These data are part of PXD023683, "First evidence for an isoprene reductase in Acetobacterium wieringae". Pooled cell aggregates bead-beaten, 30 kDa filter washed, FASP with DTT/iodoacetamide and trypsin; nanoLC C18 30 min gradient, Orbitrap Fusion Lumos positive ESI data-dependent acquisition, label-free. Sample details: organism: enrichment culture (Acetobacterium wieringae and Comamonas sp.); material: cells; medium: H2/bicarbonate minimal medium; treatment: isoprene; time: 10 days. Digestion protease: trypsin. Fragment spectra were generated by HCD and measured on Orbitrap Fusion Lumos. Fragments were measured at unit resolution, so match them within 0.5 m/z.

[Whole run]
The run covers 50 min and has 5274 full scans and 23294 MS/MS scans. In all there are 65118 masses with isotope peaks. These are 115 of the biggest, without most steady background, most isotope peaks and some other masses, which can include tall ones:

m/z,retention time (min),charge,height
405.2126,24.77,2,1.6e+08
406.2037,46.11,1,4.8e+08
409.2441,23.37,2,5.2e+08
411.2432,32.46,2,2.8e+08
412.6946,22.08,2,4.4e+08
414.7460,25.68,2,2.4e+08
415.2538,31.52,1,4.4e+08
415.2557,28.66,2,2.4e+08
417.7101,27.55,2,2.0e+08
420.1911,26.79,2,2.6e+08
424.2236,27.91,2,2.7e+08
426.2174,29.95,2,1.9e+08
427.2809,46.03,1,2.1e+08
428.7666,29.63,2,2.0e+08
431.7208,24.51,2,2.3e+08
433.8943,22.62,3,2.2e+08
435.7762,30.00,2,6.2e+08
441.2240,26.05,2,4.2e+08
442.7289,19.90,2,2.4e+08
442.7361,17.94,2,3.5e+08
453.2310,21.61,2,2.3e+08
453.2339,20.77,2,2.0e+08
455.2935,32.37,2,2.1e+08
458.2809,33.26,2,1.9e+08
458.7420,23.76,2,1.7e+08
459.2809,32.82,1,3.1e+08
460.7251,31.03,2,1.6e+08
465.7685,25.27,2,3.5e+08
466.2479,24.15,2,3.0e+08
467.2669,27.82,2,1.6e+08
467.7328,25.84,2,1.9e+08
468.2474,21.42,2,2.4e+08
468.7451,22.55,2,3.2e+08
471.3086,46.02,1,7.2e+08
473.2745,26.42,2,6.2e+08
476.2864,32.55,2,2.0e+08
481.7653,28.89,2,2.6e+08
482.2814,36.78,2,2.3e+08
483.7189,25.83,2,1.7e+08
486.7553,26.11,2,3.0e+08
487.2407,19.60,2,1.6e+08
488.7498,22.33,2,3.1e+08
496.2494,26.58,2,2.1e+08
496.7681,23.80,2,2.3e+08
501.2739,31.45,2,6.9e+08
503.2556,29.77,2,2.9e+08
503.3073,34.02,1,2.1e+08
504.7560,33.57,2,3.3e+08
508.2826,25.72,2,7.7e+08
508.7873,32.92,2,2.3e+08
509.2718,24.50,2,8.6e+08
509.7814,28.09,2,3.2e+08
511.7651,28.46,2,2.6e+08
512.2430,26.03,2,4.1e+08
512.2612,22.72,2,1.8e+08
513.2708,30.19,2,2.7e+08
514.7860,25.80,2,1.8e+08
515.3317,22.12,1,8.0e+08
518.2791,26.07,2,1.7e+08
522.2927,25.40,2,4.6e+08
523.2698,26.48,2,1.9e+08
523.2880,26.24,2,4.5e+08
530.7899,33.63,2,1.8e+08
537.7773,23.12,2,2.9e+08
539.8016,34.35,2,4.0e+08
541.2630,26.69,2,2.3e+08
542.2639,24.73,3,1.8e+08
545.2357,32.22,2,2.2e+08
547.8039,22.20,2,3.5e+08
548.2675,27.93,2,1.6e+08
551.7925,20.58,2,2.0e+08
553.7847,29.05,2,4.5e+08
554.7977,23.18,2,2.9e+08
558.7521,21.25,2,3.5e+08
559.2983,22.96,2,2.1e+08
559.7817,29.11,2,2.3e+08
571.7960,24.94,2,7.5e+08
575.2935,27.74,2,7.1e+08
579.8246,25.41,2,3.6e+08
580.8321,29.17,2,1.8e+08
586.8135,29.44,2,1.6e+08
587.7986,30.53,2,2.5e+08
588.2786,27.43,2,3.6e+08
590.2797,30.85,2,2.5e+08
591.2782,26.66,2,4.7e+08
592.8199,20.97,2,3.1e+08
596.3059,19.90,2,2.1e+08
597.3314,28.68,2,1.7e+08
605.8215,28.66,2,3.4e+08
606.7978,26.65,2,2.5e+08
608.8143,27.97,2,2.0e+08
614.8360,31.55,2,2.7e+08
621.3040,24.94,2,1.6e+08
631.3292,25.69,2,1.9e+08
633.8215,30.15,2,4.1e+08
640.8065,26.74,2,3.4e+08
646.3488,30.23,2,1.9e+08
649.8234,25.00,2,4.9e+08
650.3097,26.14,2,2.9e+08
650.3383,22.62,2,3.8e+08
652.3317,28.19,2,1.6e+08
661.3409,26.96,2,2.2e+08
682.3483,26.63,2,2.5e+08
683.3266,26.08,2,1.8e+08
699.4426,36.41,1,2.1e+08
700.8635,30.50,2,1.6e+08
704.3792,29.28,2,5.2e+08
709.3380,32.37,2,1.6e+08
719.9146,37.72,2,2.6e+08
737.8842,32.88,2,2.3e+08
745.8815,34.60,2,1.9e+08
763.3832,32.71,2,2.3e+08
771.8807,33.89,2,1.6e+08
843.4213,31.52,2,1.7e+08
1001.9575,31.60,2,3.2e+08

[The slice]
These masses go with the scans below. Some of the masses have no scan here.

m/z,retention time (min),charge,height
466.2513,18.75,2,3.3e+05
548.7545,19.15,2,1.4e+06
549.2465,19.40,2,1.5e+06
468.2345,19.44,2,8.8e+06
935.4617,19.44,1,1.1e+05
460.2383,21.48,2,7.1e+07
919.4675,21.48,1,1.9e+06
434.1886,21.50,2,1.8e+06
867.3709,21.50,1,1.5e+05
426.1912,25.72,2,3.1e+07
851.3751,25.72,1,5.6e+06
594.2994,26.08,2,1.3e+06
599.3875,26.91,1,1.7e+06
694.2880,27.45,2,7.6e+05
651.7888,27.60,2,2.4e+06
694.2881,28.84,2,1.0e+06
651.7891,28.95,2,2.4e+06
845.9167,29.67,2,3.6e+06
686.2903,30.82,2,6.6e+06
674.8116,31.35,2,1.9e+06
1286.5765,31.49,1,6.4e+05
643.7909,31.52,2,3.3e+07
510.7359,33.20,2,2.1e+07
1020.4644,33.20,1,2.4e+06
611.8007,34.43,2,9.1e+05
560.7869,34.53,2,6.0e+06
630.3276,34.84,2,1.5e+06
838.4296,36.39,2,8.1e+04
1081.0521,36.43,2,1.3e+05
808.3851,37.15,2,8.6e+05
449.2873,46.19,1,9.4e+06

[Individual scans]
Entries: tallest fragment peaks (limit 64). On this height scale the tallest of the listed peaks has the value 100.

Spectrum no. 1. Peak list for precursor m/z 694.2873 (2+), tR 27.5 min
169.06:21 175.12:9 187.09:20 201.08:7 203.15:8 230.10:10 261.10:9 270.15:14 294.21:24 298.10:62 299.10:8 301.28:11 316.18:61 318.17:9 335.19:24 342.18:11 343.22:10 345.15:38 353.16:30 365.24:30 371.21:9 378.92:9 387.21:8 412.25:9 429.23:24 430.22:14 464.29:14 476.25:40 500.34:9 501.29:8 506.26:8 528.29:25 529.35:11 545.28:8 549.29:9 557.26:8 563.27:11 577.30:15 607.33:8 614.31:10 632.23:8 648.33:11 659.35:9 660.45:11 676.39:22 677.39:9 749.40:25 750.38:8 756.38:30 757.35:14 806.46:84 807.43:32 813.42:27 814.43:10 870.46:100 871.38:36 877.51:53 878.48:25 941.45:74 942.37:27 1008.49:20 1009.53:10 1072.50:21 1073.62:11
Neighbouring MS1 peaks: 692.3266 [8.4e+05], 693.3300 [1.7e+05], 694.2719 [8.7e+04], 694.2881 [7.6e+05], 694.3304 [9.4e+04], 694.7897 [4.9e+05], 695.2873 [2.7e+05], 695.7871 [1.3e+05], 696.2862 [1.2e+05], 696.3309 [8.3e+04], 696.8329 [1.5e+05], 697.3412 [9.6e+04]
Annotated peaks: y2 +M(ox)K 294.21; y3 +A 365.24; y4 +Y 528.29; y5 +M 659.35; y6 +P 756.38; y6^2 378.92; y7 +G 813.42; y8 +G 870.46; y9 +A 941.45; y10 +M 1072.50; b2 +EG 187.09; b3 +E 316.18; b7 632.23; b2-H2O 169.06; b3-H2O 298.10; b4-H2O 429.23; b6-H2O 557.26; b7-H2O 614.31; y4 13C 529.35; y6 13C 757.35; y7 13C 814.43; y8 13C 871.38; y9 13C 942.37; y10 13C 1073.62
Peptide candidates:
#1 EGEMAGGPMYAM(ox)K 99%

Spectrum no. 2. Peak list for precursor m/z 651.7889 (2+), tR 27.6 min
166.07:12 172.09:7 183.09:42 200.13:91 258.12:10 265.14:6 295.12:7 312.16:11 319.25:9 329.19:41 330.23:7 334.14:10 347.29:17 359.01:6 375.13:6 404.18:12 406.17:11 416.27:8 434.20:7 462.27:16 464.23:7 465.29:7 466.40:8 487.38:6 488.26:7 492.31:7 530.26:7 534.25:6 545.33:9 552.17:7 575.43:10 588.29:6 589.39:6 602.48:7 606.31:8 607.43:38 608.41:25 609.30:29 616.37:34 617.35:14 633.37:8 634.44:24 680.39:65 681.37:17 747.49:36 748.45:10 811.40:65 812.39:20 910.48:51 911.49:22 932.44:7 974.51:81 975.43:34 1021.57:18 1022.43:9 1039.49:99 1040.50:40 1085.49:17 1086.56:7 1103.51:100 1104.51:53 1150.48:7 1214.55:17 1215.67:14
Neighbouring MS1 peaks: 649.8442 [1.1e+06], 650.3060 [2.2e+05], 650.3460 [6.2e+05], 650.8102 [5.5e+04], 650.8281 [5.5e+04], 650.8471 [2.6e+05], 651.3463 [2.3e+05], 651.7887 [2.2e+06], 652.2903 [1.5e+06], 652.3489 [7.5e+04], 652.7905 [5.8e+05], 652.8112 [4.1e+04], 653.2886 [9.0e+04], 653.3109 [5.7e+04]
Annotated peaks: y3 +SLK 347.29; y4 +D 462.27; y5 +M(ox) 609.30; y6 +A 680.39; y7 +M 811.40; y7^2 406.17; y8 +Y 974.51; y9 +E 1103.51; y10^2 +Q 616.37; b2 +AQ 200.13; b3 +E 329.19; b4 +Y 492.31; y9-H2O 1085.49; y10-NH3 1214.55; b2-NH3 183.09; b3-NH3 312.16; b5-NH3 606.31; a2 172.09; a4 464.23; y6 13C 681.37; y7 13C 812.39; y8 13C 975.43; y9 13C 1104.51; y10-NH3 13C 1215.67
Peptide candidates:
#1 AQEYMAM(ox)DSLK 99%

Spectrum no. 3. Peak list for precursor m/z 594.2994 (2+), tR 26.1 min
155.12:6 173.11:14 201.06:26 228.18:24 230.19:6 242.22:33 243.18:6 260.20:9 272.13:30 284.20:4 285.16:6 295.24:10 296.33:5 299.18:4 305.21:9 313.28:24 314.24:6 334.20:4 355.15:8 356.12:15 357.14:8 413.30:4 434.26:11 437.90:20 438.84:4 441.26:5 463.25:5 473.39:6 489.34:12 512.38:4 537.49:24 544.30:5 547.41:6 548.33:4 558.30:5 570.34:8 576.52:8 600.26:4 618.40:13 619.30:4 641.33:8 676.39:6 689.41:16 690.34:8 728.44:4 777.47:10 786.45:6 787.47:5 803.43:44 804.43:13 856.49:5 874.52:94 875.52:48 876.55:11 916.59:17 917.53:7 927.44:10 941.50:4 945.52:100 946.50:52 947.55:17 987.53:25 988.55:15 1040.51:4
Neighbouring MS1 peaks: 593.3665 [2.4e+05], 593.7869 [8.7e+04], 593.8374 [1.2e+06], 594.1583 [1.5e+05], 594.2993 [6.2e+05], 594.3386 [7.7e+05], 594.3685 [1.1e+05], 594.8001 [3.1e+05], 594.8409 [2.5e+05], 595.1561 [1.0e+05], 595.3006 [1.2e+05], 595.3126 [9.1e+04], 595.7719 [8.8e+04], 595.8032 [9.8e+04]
Annotated peaks: y2 +IK 260.20; y5 +GGD 489.34; y6 +E 618.40; y7 +A 689.41; y8 +N 803.43; y9 +L 916.59; y10 +A 987.53; b2 +AE 201.06; b3 +A 272.13; b6 +LNA 570.34; y2-H2O 242.22; y6-H2O 600.26; y8-NH3 786.45; a2 173.11; a8 728.44; y6 13C 619.30; y7 13C 690.34; y8 13C 804.43; y9 13C 917.53; y10 13C 988.55
Peptide candidates:
#1 AEALNAEGGDIK 99%

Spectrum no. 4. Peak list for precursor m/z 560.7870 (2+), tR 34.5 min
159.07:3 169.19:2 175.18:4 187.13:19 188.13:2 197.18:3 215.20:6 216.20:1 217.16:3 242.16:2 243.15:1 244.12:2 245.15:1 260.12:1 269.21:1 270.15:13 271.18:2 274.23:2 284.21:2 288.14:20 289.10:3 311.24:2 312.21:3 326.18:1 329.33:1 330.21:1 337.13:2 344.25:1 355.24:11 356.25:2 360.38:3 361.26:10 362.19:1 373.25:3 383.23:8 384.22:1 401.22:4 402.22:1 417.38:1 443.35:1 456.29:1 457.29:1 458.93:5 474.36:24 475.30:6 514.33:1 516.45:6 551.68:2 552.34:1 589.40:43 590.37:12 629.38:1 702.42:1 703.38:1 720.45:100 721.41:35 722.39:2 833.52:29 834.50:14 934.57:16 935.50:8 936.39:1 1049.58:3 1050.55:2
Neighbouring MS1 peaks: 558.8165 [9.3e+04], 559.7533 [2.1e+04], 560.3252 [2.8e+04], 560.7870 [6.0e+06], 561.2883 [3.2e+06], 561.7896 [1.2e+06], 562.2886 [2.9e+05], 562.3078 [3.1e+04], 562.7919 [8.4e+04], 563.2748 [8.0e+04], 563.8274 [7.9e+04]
Annotated peaks: y1 +R 175.18; y3 +SV 361.26; y4 +L 474.36; y5 +D 589.40; y6 +M 720.45; y7 +L 833.52; y8 +T 934.57; y9 +D 1049.58; b2 +AD 187.13; b3 +T 288.14; b4 +L 401.22; y8-H2O^2 458.93; y9-H2O^2 516.45; b2-H2O 169.19; b3-H2O 270.15; b4-H2O 383.23; a2 159.07; a4 373.25; y3 13C 362.19; b4-H2O 13C 384.22; b4 13C 402.22; y4 13C 475.30; y5 13C 590.37; y6 13C 721.41; y7 13C 834.50; y8 13C 935.50; y9 13C 1050.55
Peptide candidates:
#1 ADTLMDLSVR 99%

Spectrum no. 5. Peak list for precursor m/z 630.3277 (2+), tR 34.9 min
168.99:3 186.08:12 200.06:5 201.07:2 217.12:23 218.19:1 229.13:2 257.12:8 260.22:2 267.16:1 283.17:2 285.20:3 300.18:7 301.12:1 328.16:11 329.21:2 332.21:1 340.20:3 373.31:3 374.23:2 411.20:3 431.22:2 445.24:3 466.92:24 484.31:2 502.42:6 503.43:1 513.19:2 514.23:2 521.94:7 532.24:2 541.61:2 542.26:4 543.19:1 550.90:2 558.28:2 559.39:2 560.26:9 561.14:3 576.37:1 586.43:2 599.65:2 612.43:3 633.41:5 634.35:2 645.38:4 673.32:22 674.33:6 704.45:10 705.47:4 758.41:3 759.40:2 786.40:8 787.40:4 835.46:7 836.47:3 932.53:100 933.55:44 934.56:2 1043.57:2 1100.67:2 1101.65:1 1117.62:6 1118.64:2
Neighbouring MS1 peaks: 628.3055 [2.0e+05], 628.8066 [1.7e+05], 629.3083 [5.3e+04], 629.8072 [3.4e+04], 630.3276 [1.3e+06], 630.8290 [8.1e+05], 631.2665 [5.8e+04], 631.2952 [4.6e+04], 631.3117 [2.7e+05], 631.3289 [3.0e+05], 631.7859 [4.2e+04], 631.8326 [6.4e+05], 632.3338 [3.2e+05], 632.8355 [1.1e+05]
Annotated peaks: y2 +IK 260.22; y3 +L 373.31; y4 +E 502.42; y5 +M 633.41; y6 +A 704.45; y7 +M 835.46; y8 +P 932.53; y8^2 466.92; y10 +GQ 1117.62; b3 +AAG 200.06; b4 +Q 328.16; b8 758.41; a4 300.18; y4 13C 503.43; y5 13C 634.35; y6 13C 705.47; b8 13C 759.40; y7 13C 836.47; y8 13C 933.55; y10 13C 1118.64
Peptide candidates:
#1 AAGQPMAMELIK 99%

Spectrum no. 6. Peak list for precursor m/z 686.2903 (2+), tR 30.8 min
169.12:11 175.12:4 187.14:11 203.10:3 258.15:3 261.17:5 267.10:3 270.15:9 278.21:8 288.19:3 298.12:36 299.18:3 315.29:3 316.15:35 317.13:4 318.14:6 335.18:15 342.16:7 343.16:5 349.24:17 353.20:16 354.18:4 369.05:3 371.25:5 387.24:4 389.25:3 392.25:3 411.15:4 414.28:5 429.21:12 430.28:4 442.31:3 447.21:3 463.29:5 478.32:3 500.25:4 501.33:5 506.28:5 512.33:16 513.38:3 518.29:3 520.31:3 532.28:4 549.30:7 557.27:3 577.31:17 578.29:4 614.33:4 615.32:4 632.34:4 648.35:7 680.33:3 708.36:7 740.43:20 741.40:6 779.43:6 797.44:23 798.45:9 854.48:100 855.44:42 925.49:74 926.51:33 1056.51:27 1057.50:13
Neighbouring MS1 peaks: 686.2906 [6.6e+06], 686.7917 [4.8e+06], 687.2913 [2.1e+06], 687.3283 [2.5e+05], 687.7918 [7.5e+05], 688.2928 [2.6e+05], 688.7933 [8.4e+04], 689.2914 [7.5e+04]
Relative to scan 1, the neutral mass is about 15.99 Da lighter. The peaks in common include that scan's b2, b3 and b7. Moved by the same mass: that scan's y2 to 278.21, y3 to 349.24, y4 to 512.33, y6 to 740.43, y7 to 797.44.
Annotated peaks: y2 +MK 278.21; y3 +A 349.24; y4 +Y 512.33; y6 +PM 740.43; y7 +G 797.44; y8 +G 854.48; y9 +A 925.49; y9^2 463.29; y10 +M 1056.51; b2 +EG 187.14; b3 +E 316.15; b4 +M 447.21; b5 +A 518.29; b7 +GG 632.34; y2-NH3 261.17; y7-H2O 779.43; b2-H2O 169.12; b3-H2O 298.12; b4-H2O 429.21; b5-H2O 500.25; b6-H2O 557.27; b7-H2O 614.33; a3 288.19; b4-H2O 13C 430.28; y4 13C 513.38; y6 13C 741.40; y7 13C 798.45; y8 13C 855.44; y9 13C 926.51; y10 13C 1057.50
Peptide candidates:
#1 EGEMAGGPMYAMK 99%

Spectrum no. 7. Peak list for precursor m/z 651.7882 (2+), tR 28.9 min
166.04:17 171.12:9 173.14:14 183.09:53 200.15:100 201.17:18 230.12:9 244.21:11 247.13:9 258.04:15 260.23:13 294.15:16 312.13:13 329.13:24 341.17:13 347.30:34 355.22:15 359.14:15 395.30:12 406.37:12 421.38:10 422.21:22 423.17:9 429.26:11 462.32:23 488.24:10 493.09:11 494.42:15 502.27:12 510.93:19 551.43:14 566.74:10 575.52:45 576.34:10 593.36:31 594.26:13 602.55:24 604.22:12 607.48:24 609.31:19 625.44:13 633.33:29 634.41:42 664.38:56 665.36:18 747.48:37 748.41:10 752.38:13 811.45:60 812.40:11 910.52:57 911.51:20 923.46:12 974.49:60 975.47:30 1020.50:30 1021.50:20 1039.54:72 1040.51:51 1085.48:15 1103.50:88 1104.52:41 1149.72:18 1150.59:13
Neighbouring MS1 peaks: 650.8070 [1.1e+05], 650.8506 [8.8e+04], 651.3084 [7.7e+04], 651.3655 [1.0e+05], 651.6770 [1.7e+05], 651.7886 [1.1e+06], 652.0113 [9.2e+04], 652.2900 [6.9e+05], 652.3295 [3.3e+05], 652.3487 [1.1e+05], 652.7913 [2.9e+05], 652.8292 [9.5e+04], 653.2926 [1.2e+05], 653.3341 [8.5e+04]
Same precursor as scan 2. A modification may sit on another residue here, which would move the fragments between the two sites. Recurring here: that scan's b2, b3, y3, y4, y7, y7^2, y8 and y9.
Annotated peaks: y2 +LK 260.23; y3 +S 347.30; y4 +D 462.32; y5 +M 593.36; y6 +A 664.38; y7 +M(ox) 811.45; y7^2 406.37; y8 +Y 974.49; y9 +E 1103.50; b2 +AQ 200.15; b3 +E 329.13; y9-H2O 1085.48; b2-NH3 183.09; b3-NH3 312.13; y5 13C 594.26; y6 13C 665.36; y7 13C 812.40; y8 13C 975.47; y9 13C 1104.52
Peptide candidates:
#1 AQEYM(ox)AMDSLK 98%

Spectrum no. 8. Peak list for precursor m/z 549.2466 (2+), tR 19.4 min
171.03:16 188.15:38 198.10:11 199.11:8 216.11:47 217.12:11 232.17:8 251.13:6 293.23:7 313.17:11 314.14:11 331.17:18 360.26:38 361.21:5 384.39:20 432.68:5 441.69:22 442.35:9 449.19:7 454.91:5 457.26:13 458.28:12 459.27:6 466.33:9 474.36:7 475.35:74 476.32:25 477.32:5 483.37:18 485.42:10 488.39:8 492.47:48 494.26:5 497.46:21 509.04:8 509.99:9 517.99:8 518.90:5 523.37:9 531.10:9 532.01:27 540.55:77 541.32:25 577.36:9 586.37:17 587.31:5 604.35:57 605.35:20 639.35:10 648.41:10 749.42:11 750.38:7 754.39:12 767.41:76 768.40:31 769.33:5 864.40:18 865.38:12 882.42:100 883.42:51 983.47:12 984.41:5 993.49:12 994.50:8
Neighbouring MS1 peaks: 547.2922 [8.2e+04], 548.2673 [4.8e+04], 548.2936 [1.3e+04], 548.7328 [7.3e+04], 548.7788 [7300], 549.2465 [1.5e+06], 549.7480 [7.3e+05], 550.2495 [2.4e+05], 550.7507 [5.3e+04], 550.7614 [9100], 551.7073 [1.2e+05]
Annotated peaks: y3 +GRK 360.26; y4 +N(deam) 475.35; y5 +E 604.35; y6 +Y 767.41; y6^2 384.39; y7 +D 882.42; y7^2 441.69; y8 +T 983.47; y8^2 492.47; b2 +NT 216.11; b3 +D 331.17; b4 +Y 494.26; y5-H2O 586.37; y6-H2O 749.42; y7-H2O 864.40; b2-H2O 198.10; b3-H2O 313.17; b3-NH3 314.14; a2 188.15; precursor-H2O^2 540.55; y3 13C 361.21; y4 13C 476.32; y5 13C 605.35; y6 13C 768.40; y7 13C 883.42; y8 13C 984.41
Peptide candidates:
#1 NTDYEN(deam)GRK 95%

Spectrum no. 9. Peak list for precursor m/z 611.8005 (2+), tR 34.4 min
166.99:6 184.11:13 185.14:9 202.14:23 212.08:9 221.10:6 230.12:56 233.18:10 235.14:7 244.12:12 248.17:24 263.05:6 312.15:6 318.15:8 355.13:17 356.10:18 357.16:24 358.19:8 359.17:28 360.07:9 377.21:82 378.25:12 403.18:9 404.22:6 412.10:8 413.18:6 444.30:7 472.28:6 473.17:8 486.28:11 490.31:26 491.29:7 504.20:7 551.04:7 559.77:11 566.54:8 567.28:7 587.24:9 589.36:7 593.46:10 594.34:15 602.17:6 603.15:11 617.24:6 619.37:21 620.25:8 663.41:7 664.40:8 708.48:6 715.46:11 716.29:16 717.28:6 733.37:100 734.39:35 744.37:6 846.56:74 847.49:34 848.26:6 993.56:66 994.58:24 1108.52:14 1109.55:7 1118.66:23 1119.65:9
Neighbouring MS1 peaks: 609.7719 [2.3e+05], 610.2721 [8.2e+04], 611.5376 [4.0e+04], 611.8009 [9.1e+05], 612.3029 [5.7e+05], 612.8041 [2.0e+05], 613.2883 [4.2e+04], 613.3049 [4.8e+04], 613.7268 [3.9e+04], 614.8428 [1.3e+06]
Annotated peaks: y2 +TK 248.17; y5 +ELE 619.37; y6 +N 733.37; y7 +I 846.56; y8 +F 993.56; y9 +D 1108.52; b2 +ND 230.12; b2-H2O 212.08; b3-H2O 359.17; b4-NH3 473.17; b5-NH3 587.24; b6-NH3 716.29; a2 202.14; y3 or b3 377.21; b4 or y4 490.31; y6-H2O or b6-H2O 715.46; precursor-H2O^2 603.15; y5 13C 620.25; b6-NH3 13C 717.28; y6 13C 734.39; y7 13C 847.49; y8 13C 994.58; y9 13C 1109.55
Peptide candidates:
#1 NDFINELETK 99%

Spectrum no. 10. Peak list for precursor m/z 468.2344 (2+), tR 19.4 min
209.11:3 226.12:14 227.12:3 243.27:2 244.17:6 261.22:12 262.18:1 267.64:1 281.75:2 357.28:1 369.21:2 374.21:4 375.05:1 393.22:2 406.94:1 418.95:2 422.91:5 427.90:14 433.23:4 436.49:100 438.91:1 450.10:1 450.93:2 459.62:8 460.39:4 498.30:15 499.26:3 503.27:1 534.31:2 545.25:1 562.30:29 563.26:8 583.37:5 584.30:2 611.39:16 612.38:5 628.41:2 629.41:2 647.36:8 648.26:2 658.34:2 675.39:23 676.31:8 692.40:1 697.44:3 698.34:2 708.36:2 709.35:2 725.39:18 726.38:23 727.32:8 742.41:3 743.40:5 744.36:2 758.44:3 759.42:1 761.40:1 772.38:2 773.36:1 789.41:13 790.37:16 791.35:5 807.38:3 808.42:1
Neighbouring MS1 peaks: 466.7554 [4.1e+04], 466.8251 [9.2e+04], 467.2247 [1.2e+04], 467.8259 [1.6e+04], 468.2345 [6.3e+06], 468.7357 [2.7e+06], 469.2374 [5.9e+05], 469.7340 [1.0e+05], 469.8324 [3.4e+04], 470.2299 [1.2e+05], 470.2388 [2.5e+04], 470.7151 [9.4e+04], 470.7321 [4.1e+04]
Annotated peaks: y2 +NK 261.22; y3 +I 374.21; b3 +RM(ox)E 433.23; b4 +E 562.30; b5 +I 675.39; b6 +N 789.41; y2-NH3 244.17; a4 534.31; a5 647.36; precursor-H2O^2 459.62; b4 13C 563.26; b5 13C 676.31
Peptide candidates:
#1 RM(ox)EEINK 95%

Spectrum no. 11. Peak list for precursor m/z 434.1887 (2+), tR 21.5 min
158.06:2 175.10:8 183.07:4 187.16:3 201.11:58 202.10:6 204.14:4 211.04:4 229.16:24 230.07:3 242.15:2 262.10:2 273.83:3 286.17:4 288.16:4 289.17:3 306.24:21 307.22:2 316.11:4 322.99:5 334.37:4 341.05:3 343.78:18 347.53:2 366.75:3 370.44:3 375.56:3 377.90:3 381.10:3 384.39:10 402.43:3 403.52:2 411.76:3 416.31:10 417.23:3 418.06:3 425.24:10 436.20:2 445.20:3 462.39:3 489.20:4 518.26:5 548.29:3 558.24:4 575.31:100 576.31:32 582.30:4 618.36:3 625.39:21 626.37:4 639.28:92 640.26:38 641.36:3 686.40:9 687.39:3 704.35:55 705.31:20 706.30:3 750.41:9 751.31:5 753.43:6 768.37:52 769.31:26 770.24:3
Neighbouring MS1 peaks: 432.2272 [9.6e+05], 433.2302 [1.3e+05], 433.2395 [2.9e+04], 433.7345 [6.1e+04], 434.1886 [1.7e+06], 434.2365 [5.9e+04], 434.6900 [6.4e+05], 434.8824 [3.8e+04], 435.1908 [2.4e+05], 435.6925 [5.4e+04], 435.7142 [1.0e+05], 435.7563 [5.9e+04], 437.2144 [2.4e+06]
Annotated peaks: y1 +R 175.10; y2 +M 306.24; y4 +M(ox)E 582.30; y5 +G 639.28; y6 +E 768.37; b2 +VE 229.16; b3 +G 286.17; y2-H2O 288.16; y6-H2O 750.41; a2 201.11; precursor-H2O^2 425.24; y5 13C 640.26; y6 13C 769.31
Peptide candidates:
#1 VEGM(ox)EMR 98%

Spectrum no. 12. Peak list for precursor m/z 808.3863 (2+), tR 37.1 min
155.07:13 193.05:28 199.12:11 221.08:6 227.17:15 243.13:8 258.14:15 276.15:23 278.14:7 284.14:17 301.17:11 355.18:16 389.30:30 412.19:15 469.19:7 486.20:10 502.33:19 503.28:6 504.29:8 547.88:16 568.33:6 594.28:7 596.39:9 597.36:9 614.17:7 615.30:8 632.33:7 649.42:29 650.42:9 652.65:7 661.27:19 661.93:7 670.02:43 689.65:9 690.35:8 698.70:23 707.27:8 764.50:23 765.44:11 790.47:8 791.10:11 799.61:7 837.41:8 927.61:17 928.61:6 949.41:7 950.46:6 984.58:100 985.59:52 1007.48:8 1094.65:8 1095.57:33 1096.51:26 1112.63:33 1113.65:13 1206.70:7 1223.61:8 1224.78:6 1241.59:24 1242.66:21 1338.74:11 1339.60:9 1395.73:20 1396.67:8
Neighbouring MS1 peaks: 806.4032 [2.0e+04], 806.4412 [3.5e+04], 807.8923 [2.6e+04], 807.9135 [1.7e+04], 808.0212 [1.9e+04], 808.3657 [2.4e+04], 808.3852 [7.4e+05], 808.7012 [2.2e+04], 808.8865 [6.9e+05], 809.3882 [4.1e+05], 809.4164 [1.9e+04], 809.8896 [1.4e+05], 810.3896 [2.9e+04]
Annotated peaks: y2 +EK 276.15; y3 +L 389.30; y4 +L 502.33; y5 +F 649.42; y6 +D 764.50; y7 +Y 927.61; y8 +G 984.58; y9 +Q 1112.63; y10 +E 1241.59; y11 +P 1338.74; y11^2 670.02; y12 +G 1395.73; y12^2 698.70; b2 +GY 221.08; b3 +G 278.14; b5 +PE 504.29; b6 +Q 632.33; y2-H2O 258.14; y9-H2O 1094.65; y9-NH3 1095.57; y9-H2O^2 547.88; y10-H2O 1223.61; b5-H2O 486.20; b6-H2O 614.17; b6-NH3 615.30; b9-H2O 949.41; a2 193.05; precursor-H2O^2 799.61; y4 13C 503.28; y5 13C 650.42; y6 13C 765.44; y7 13C 928.61; y8 13C 985.59; y9 13C 1113.65; y10-H2O 13C 1224.78; y10 13C 1242.66; y11 13C 1339.60; y12 13C 1396.67
Peptide candidates:
#1 GYGPEQGYDFLLEK 99%

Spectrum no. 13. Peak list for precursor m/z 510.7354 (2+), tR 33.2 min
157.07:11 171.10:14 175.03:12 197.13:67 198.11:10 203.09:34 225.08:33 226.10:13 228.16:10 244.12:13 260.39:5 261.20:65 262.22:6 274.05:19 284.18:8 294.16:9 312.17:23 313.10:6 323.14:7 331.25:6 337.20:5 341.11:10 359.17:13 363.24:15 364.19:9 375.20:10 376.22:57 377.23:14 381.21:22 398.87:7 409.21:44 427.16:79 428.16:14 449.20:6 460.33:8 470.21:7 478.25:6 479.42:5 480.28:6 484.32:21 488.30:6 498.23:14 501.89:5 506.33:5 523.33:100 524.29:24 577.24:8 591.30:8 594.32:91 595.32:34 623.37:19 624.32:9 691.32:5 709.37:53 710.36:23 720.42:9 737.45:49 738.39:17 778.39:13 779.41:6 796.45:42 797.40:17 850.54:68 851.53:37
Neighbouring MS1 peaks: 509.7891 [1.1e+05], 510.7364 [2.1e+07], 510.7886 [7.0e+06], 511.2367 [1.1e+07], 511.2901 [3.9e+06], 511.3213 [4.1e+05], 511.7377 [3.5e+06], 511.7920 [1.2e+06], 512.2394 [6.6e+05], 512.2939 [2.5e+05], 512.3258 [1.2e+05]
Annotated peaks: y2 +NK 261.20; y3 +D 376.22; y4 +F 523.33; y5 +A 594.32; y6 +D 709.37; y7 +S 796.45; y7^2 398.87; b2 +(pyro)-QL 225.08; b3 +S 312.17; b4 +D 427.16; b5 +A 498.23; y2-NH3 244.12; y3-NH3 359.17; y4-NH3 506.33; y5-NH3 577.24; y6-H2O 691.32; y7-H2O 778.39; b3-H2O 294.16; b4-H2O 409.21; b5-H2O 480.28; a2 197.13; a3 284.18; a5 470.21; precursor-H2O^2 501.89; y3 13C 377.23; b4 13C 428.16; y4 13C 524.29; y5 13C 595.32; y6 13C 710.36; y7 13C 797.40
Peptide candidates:
#1 (pyro)-QLSDAFDNK 99%

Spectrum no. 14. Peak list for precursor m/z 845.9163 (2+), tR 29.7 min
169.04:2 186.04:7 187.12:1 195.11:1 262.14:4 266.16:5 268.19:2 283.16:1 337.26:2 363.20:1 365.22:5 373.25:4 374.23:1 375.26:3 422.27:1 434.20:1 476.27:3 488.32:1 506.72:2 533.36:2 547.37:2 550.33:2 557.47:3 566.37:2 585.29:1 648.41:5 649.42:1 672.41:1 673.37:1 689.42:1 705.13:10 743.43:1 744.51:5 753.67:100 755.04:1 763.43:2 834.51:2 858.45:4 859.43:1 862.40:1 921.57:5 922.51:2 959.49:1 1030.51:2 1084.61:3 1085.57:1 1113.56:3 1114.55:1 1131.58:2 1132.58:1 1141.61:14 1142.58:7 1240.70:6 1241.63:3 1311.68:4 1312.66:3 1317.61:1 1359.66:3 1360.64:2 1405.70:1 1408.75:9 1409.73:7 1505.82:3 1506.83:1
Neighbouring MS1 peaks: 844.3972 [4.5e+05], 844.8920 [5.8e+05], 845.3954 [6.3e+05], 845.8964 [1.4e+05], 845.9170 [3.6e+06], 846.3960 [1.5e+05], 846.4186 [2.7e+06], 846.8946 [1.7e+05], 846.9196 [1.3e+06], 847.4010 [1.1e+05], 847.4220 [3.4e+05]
Annotated peaks: y2 +DK 262.14; y3 +L 375.26; y4 +T 476.27; y5 +A 547.37; y6 +T 648.41; y7 +D 763.43; y9 +SA 921.57; y10 +Y 1084.61; y11 +G 1141.61; y12 +V 1240.70; y13 +A 1311.68; y14 +P 1408.75; y14^2 705.13; y15 +P 1505.82; y15^2 753.67; b2 +AN 186.04; y15-H2O^2 744.51; b2-NH3 169.04; b3-NH3 266.16; y6 13C 649.42; y9 13C 922.51; y10 13C 1085.57; y11 13C 1142.58; y12 13C 1241.63; y13 13C 1312.66; y14 13C 1409.73; y15 13C 1506.83
Peptide candidates:
#1 ANPPAVGYSADTATLDK 99%

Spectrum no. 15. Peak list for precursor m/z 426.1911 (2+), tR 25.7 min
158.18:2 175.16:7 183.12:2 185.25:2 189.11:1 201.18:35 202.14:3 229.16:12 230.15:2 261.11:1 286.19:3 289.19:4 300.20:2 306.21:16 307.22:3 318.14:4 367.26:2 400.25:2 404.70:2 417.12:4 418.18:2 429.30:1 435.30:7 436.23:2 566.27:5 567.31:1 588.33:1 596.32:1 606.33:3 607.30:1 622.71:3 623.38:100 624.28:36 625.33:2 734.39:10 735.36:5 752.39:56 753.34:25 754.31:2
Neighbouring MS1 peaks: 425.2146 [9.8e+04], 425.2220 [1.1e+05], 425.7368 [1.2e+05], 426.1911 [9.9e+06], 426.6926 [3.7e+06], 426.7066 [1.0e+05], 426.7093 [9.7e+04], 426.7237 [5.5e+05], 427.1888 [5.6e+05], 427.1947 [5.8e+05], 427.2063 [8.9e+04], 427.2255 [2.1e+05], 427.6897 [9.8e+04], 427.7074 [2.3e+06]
Relative to scan 11, the neutral mass is about 16.00 Da lighter. Recurring here: that scan's b2, b3, y1 and y2. Moved by the same mass: scan 11's y4 to 566.27, y5 to 623.38, y6 to 752.39.
Annotated peaks: y1 +R 175.16; y2 +M 306.21; y3 +E 435.30; y4 +M 566.27; y5 +G 623.38; y6 +E 752.39; b2 +VE 229.16; b3 +G 286.19; y1-NH3 158.18; y2-NH3 289.19; y5-NH3 606.33; y6-H2O 734.39; a2 201.18; y3 13C 436.23; y4 13C 567.31; y5-NH3 13C 607.30; y5 13C 624.28; y6 13C 753.34
Peptide candidates:
#1 VEGMEMR 99%

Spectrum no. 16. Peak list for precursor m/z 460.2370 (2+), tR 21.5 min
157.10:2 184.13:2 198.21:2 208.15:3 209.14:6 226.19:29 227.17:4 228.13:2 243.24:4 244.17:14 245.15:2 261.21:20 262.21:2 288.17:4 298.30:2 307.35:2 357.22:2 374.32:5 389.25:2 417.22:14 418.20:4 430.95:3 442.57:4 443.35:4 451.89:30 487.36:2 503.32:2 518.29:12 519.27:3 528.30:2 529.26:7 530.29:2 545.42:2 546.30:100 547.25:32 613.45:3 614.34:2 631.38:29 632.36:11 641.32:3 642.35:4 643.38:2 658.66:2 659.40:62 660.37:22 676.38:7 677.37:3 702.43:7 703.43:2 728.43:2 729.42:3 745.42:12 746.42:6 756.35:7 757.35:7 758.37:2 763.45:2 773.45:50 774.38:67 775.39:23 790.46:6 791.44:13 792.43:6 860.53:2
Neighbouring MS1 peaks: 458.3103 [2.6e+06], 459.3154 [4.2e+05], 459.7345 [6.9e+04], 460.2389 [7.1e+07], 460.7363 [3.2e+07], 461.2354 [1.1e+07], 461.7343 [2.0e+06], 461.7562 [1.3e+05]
Against scan 10, this peptide measures about 15.99 Da lighter. The peaks in common include that scan's y2 and y3. Moved by the same mass: that scan's b3 to 417.22, b4 to 546.30, b5 to 659.40, b6 to 773.45.
Annotated peaks: y2 +NK 261.21; y3 +I 374.32; y4 +E 503.32; y5 +E 632.36; y6 +M 763.45; b2 +RM 288.17; b3 +E 417.22; b4 +E 546.30; b5 +I 659.40; b6 +N 773.45; y2-NH3 244.17; b4-H2O 528.30; b4-NH3 529.26; b5-H2O 641.32; b5-NH3 642.35; b6-NH3 756.35; a3 389.25; a4 518.29; a5 631.38; y6-H2O or a6 745.42; b3 13C 418.20; b4-NH3 13C 530.29; b4 13C 547.25; b5-NH3 13C 643.38; b5 13C 660.37
Peptide candidates:
#1 RMEEINK 99%

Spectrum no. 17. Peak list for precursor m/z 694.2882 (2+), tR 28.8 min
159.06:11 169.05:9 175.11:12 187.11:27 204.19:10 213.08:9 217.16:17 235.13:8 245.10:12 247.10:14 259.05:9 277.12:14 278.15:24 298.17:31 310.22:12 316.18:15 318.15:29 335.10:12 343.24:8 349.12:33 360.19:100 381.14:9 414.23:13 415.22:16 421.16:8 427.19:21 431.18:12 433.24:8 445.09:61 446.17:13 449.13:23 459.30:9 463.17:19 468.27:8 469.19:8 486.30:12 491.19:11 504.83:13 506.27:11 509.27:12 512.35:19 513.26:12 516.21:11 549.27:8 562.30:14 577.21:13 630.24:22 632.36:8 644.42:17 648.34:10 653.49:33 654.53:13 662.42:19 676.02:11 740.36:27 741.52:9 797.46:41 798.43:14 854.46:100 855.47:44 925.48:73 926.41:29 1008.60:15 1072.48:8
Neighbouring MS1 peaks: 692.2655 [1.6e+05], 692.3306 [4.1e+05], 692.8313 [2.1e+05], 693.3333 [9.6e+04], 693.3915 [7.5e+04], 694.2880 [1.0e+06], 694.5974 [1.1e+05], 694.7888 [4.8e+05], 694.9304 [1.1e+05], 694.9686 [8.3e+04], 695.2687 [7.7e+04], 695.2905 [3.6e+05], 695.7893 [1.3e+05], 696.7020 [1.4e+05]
Same precursor as scan 1. A modification may sit on another residue here, which would move the fragments between the two sites. Recurring here: scan 1's b2, b3 and y10.
Annotated peaks: y2 +MK 278.15; y3 +A 349.12; y4 +Y 512.35; y6 +PM 740.36; y7 +G 797.46; y8 +G 854.46; y9 +A 925.48; y10 +M(ox) 1072.48; b2 +EG 187.11; b3 +E 316.18; b4 +M(ox) 463.17; b7 +AGG 648.34; b2-H2O 169.05; b3-H2O 298.17; b4-H2O 445.09; b5-H2O 516.21; b7-H2O 630.24; a2 159.06; a5 506.27; b4-H2O 13C 446.17; y6 13C 741.52; y7 13C 798.43; y8 13C 855.47; y9 13C 926.41
Peptide candidates:
#1 EGEM(ox)AGGPMYAMK 99%

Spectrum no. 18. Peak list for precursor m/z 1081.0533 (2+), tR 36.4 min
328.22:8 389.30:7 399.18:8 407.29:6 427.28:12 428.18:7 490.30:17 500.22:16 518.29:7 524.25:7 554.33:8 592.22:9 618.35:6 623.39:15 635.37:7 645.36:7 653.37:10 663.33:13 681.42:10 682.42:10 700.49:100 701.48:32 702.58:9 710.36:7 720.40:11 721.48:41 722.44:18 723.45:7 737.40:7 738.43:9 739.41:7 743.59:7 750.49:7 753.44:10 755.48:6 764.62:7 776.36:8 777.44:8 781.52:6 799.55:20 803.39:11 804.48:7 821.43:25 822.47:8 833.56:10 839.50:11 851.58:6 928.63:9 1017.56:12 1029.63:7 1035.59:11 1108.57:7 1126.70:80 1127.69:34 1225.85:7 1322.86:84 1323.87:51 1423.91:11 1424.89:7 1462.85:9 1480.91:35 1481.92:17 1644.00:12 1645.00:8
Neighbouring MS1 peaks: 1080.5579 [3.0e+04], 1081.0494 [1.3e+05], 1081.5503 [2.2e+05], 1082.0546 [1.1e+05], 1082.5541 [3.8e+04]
Annotated peaks: y6 700.49; y7 +V 799.55; y8 +E 928.63; y9 +T 1029.63; y10 +P 1126.70; y11 +V 1225.85; y12 +P 1322.86; y13 +T 1423.91; y14 +G 1480.91; y15 +Y 1644.00; b5 518.29; b6 +Y 681.42; b7 +G 738.43; b8 +T 839.50; b10 +PV 1035.59; y6-H2O 682.42; y7-H2O 781.52; y10-H2O 1108.57; y14-H2O 1462.85; b4-H2O 399.18; b5-H2O 500.22; b6-H2O 663.33; b7-H2O 720.40; b7-NH3 721.48; b8-H2O 821.43; b10-H2O 1017.56; a6 653.37; a7 710.36; y4 or a5 490.30; y6 13C 701.48; b7-NH3 13C 722.44; y10 13C 1127.69; y12 13C 1323.87; y13 13C 1424.89; y14 13C 1481.92; y15 13C 1645.00
Peptide candidates:
#1 AN(deam)TETYGTPVPTEVPLTIEK 95%

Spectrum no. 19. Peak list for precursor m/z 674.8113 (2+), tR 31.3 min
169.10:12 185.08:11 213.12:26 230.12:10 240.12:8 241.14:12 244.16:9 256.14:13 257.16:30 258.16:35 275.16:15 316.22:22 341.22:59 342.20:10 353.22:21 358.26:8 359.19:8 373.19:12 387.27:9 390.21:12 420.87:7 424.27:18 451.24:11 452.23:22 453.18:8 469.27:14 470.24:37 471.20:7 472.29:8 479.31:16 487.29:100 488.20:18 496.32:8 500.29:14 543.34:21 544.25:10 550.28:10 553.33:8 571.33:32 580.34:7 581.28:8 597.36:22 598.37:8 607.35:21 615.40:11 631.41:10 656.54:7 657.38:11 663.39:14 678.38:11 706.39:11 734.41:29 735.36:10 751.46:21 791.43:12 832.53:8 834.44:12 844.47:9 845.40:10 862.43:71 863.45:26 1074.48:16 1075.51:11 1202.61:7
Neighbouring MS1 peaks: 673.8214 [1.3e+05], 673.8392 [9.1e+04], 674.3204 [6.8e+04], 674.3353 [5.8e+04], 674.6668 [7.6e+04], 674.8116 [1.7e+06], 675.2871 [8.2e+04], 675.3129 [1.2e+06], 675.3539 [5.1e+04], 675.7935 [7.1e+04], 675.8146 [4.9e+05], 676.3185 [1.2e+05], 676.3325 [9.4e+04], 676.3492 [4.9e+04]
Annotated peaks: y2 +QQ 275.16; y3 +D 390.21; y4 +P 487.29; y5 +Q 615.40; b2 +AP 169.10; b3 +S 256.14; b4 +P 353.22; b5 +A 424.27; b6 +F 571.33; b7 +Y 734.41; b8 +Q 862.43; b10 +PD 1074.48; b11 +Q 1202.61; y2-H2O 257.16; y2-NH3 258.16; y3-NH3 373.19; y4-H2O 469.27; y4-NH3 470.24; b6-H2O 553.33; b8-H2O 844.47; b8-NH3 845.40; a6 543.34; a7 706.39; a8 834.44; y4-NH3 13C 471.20; y4 13C 488.20; b7 13C 735.36; b8 13C 863.45
Peptide candidates:
#1 APSPAFYQPDQQ 99%

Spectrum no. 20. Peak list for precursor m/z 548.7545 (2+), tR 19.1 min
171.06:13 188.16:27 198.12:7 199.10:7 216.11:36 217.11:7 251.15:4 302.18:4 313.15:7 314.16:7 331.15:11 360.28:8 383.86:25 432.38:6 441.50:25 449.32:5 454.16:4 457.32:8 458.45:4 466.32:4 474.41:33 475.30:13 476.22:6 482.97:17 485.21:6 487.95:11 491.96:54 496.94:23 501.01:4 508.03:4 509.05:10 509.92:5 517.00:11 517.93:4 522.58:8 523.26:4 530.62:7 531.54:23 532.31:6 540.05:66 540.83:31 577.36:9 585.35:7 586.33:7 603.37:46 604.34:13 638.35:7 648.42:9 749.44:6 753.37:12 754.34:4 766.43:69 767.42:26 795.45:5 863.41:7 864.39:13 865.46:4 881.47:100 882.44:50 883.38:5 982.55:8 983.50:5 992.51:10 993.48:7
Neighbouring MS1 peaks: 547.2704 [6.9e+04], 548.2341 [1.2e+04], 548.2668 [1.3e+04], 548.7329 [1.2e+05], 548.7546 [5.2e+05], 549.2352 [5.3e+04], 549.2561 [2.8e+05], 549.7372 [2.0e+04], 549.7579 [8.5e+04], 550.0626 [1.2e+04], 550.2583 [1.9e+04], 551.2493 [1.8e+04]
Relative to scan 8, this peptide measures about 0.98 Da lighter. Shared peaks include scan 8's b2, b3, y3 and y7^2.
Annotated peaks: y3 +GRK 360.28; y4 +N 474.41; y5 +E 603.37; y5^2 302.18; y6 +Y 766.43; y6^2 383.86; y7 +D 881.47; y7^2 441.50; y8 +T 982.55; y8^2 491.96; b2 +NT 216.11; b3 +D 331.15; y4-NH3 457.32; y5-H2O 585.35; y6-NH3 749.44; y7-H2O 863.41; y7-NH3 864.39; y8-H2O^2 482.97; b2-H2O 198.12; b2-NH3 199.10; b3-H2O 313.15; b3-NH3 314.16; a2 188.16; a4 466.32; precursor-H2O^2 540.05; y4 13C 475.30; y5 13C 604.34; y6 13C 767.42; y7-NH3 13C 865.46; y7 13C 882.44; y8 13C 983.50
Peptide candidates:
#1 NTDYENGRK 99%

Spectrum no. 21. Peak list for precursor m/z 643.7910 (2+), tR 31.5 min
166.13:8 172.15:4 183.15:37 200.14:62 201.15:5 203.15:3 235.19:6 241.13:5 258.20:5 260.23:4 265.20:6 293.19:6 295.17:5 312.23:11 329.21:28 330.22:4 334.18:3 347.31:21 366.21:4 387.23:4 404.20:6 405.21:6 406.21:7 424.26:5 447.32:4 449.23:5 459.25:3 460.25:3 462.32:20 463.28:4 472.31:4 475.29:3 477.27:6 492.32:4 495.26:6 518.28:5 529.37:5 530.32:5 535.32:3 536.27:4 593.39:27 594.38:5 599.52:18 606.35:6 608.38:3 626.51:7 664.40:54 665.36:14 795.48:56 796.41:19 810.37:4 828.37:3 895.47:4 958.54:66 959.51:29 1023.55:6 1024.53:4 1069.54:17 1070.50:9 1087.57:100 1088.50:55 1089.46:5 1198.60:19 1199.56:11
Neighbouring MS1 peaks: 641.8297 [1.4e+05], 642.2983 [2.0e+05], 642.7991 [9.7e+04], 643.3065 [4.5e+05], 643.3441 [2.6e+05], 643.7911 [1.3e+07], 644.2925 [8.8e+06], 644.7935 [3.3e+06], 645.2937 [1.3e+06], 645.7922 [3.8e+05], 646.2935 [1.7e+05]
Compared with scan 7, this peptide measures about 15.99 Da lighter. Recurring here: that scan's b2, b3, y2, y3, y4, y5 and y6. Moved by the same mass: scan 7's y7 to 795.48, y8 to 958.54, y9 to 1087.57.
Annotated peaks: y2 +LK 260.23; y3 +S 347.31; y4 +D 462.32; y5 +M 593.39; y6 +A 664.40; y7 +M 795.48; y8 +Y 958.54; y9 +E 1087.57; y10^2 +Q 608.38; b2 +AQ 200.14; b3 +E 329.21; b4 +Y 492.32; y9-H2O 1069.54; y10-NH3 1198.60; y10-H2O^2 599.52; b2-NH3 183.15; b3-NH3 312.23; b4-NH3 475.29; b5-NH3 606.35; a2 172.15; y4 13C 463.28; y5 13C 594.38; y6 13C 665.36; y7 13C 796.41; y8 13C 959.51; y9 13C 1088.50; y10-NH3 13C 1199.56
Peptide candidates:
#1 AQEYMAMDSLK 99%

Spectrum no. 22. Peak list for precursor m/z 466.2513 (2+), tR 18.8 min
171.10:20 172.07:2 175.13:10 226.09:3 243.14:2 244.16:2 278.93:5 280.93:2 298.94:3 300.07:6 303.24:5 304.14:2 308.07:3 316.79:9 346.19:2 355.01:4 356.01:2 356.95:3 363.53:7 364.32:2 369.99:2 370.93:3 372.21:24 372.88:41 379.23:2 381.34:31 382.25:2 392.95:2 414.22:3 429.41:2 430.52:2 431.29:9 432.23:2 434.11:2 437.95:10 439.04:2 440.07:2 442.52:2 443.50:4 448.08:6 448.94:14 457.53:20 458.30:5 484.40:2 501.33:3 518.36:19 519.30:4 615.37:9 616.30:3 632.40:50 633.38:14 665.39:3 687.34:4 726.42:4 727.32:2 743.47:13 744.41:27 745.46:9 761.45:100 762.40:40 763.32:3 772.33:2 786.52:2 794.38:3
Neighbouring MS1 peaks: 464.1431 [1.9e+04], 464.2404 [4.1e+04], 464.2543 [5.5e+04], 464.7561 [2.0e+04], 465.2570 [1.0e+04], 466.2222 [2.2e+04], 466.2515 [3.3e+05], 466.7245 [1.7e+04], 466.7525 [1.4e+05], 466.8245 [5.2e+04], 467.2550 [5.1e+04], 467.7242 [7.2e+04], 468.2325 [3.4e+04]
Annotated peaks: y1 +R 175.13; y2 +K 303.24; y3 +Q 431.29; y4 +S 518.36; y5 +N 632.40; y5^2 316.79; y6 +E 761.45; y6^2 381.34; y7^2 +I 437.95; b2 +GI 171.10; y5-NH3 615.37; y6-H2O 743.47; y6-NH3 744.41; y6-H2O^2 372.21; precursor-H2O^2 457.53; y3 13C 432.23; y4 13C 519.30; y5-NH3 13C 616.30; y5 13C 633.38; y6-NH3 13C 745.46; y6 13C 762.40
Peptide candidates:
#1 GIENSQKR 99%

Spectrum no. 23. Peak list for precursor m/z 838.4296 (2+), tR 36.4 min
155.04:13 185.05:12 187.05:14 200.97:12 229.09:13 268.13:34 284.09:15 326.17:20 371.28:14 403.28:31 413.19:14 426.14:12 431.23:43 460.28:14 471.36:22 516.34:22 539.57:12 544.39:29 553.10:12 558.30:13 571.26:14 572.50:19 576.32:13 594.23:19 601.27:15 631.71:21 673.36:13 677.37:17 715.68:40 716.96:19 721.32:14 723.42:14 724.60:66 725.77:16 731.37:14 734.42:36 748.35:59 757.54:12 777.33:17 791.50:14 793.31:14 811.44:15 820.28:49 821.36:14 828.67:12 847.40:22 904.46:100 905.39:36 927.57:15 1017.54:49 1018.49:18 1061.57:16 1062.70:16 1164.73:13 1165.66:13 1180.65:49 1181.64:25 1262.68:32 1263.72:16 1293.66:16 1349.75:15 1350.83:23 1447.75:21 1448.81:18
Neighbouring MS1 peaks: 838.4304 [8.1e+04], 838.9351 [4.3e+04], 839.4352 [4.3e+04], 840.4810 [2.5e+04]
Annotated peaks: y5 576.32; y6 +T 677.37; y7 +G 734.42; y8 +L 847.40; y9 +G 904.46; y10 +I 1017.54; y11 +Y 1180.65; y12 +L 1293.66; y13 +G 1350.83; y14 +P 1447.75; y14^2 724.60; b2 +EV 229.09; b3 +P 326.17; y5-H2O 558.30; b8-H2O 811.44; y9 13C 905.39; y10 13C 1018.49; y11 13C 1181.64; y14 13C 1448.81
Peptide candidates:
#1 EVPGLYIGLGTGNEEK 99%

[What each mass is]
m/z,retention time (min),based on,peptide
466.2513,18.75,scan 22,GIENSQKR
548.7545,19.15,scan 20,NTDYENGRK
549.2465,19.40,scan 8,NTDYEN(deam)GRK
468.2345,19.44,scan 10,RM(ox)EEINK
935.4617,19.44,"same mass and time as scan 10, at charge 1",RM(ox)EEINK
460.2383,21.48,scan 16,RMEEINK
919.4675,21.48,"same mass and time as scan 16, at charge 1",RMEEINK
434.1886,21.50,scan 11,VEGM(ox)EMR
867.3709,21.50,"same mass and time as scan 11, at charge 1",VEGM(ox)EMR
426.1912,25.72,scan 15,VEGMEMR
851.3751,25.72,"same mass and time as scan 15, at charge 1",VEGMEMR
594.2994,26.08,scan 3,AEALNAEGGDIK
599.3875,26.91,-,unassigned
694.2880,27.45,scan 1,EGEMAGGPMYAM(ox)K
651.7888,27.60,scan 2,AQEYMAM(ox)DSLK
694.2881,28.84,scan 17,EGEM(ox)AGGPMYAMK
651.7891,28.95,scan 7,AQEYM(ox)AMDSLK
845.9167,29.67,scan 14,ANPPAVGYSADTATLDK
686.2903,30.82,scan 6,EGEMAGGPMYAMK
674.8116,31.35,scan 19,APSPAFYQPDQQ
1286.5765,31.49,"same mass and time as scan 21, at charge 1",AQEYMAMDSLK
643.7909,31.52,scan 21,AQEYMAMDSLK
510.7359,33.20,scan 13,(pyro)-QLSDAFDNK
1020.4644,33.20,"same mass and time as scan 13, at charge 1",(pyro)-QLSDAFDNK
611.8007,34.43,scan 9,NDFINELETK
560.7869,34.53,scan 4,ADTLMDLSVR
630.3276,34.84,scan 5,AAGQPMAMELIK
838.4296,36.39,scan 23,EVPGLYIGLGTGNEEK
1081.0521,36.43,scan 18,AN(deam)TETYGTPVPTEVPLTIEK
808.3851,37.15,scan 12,GYGPEQGYDFLLEK
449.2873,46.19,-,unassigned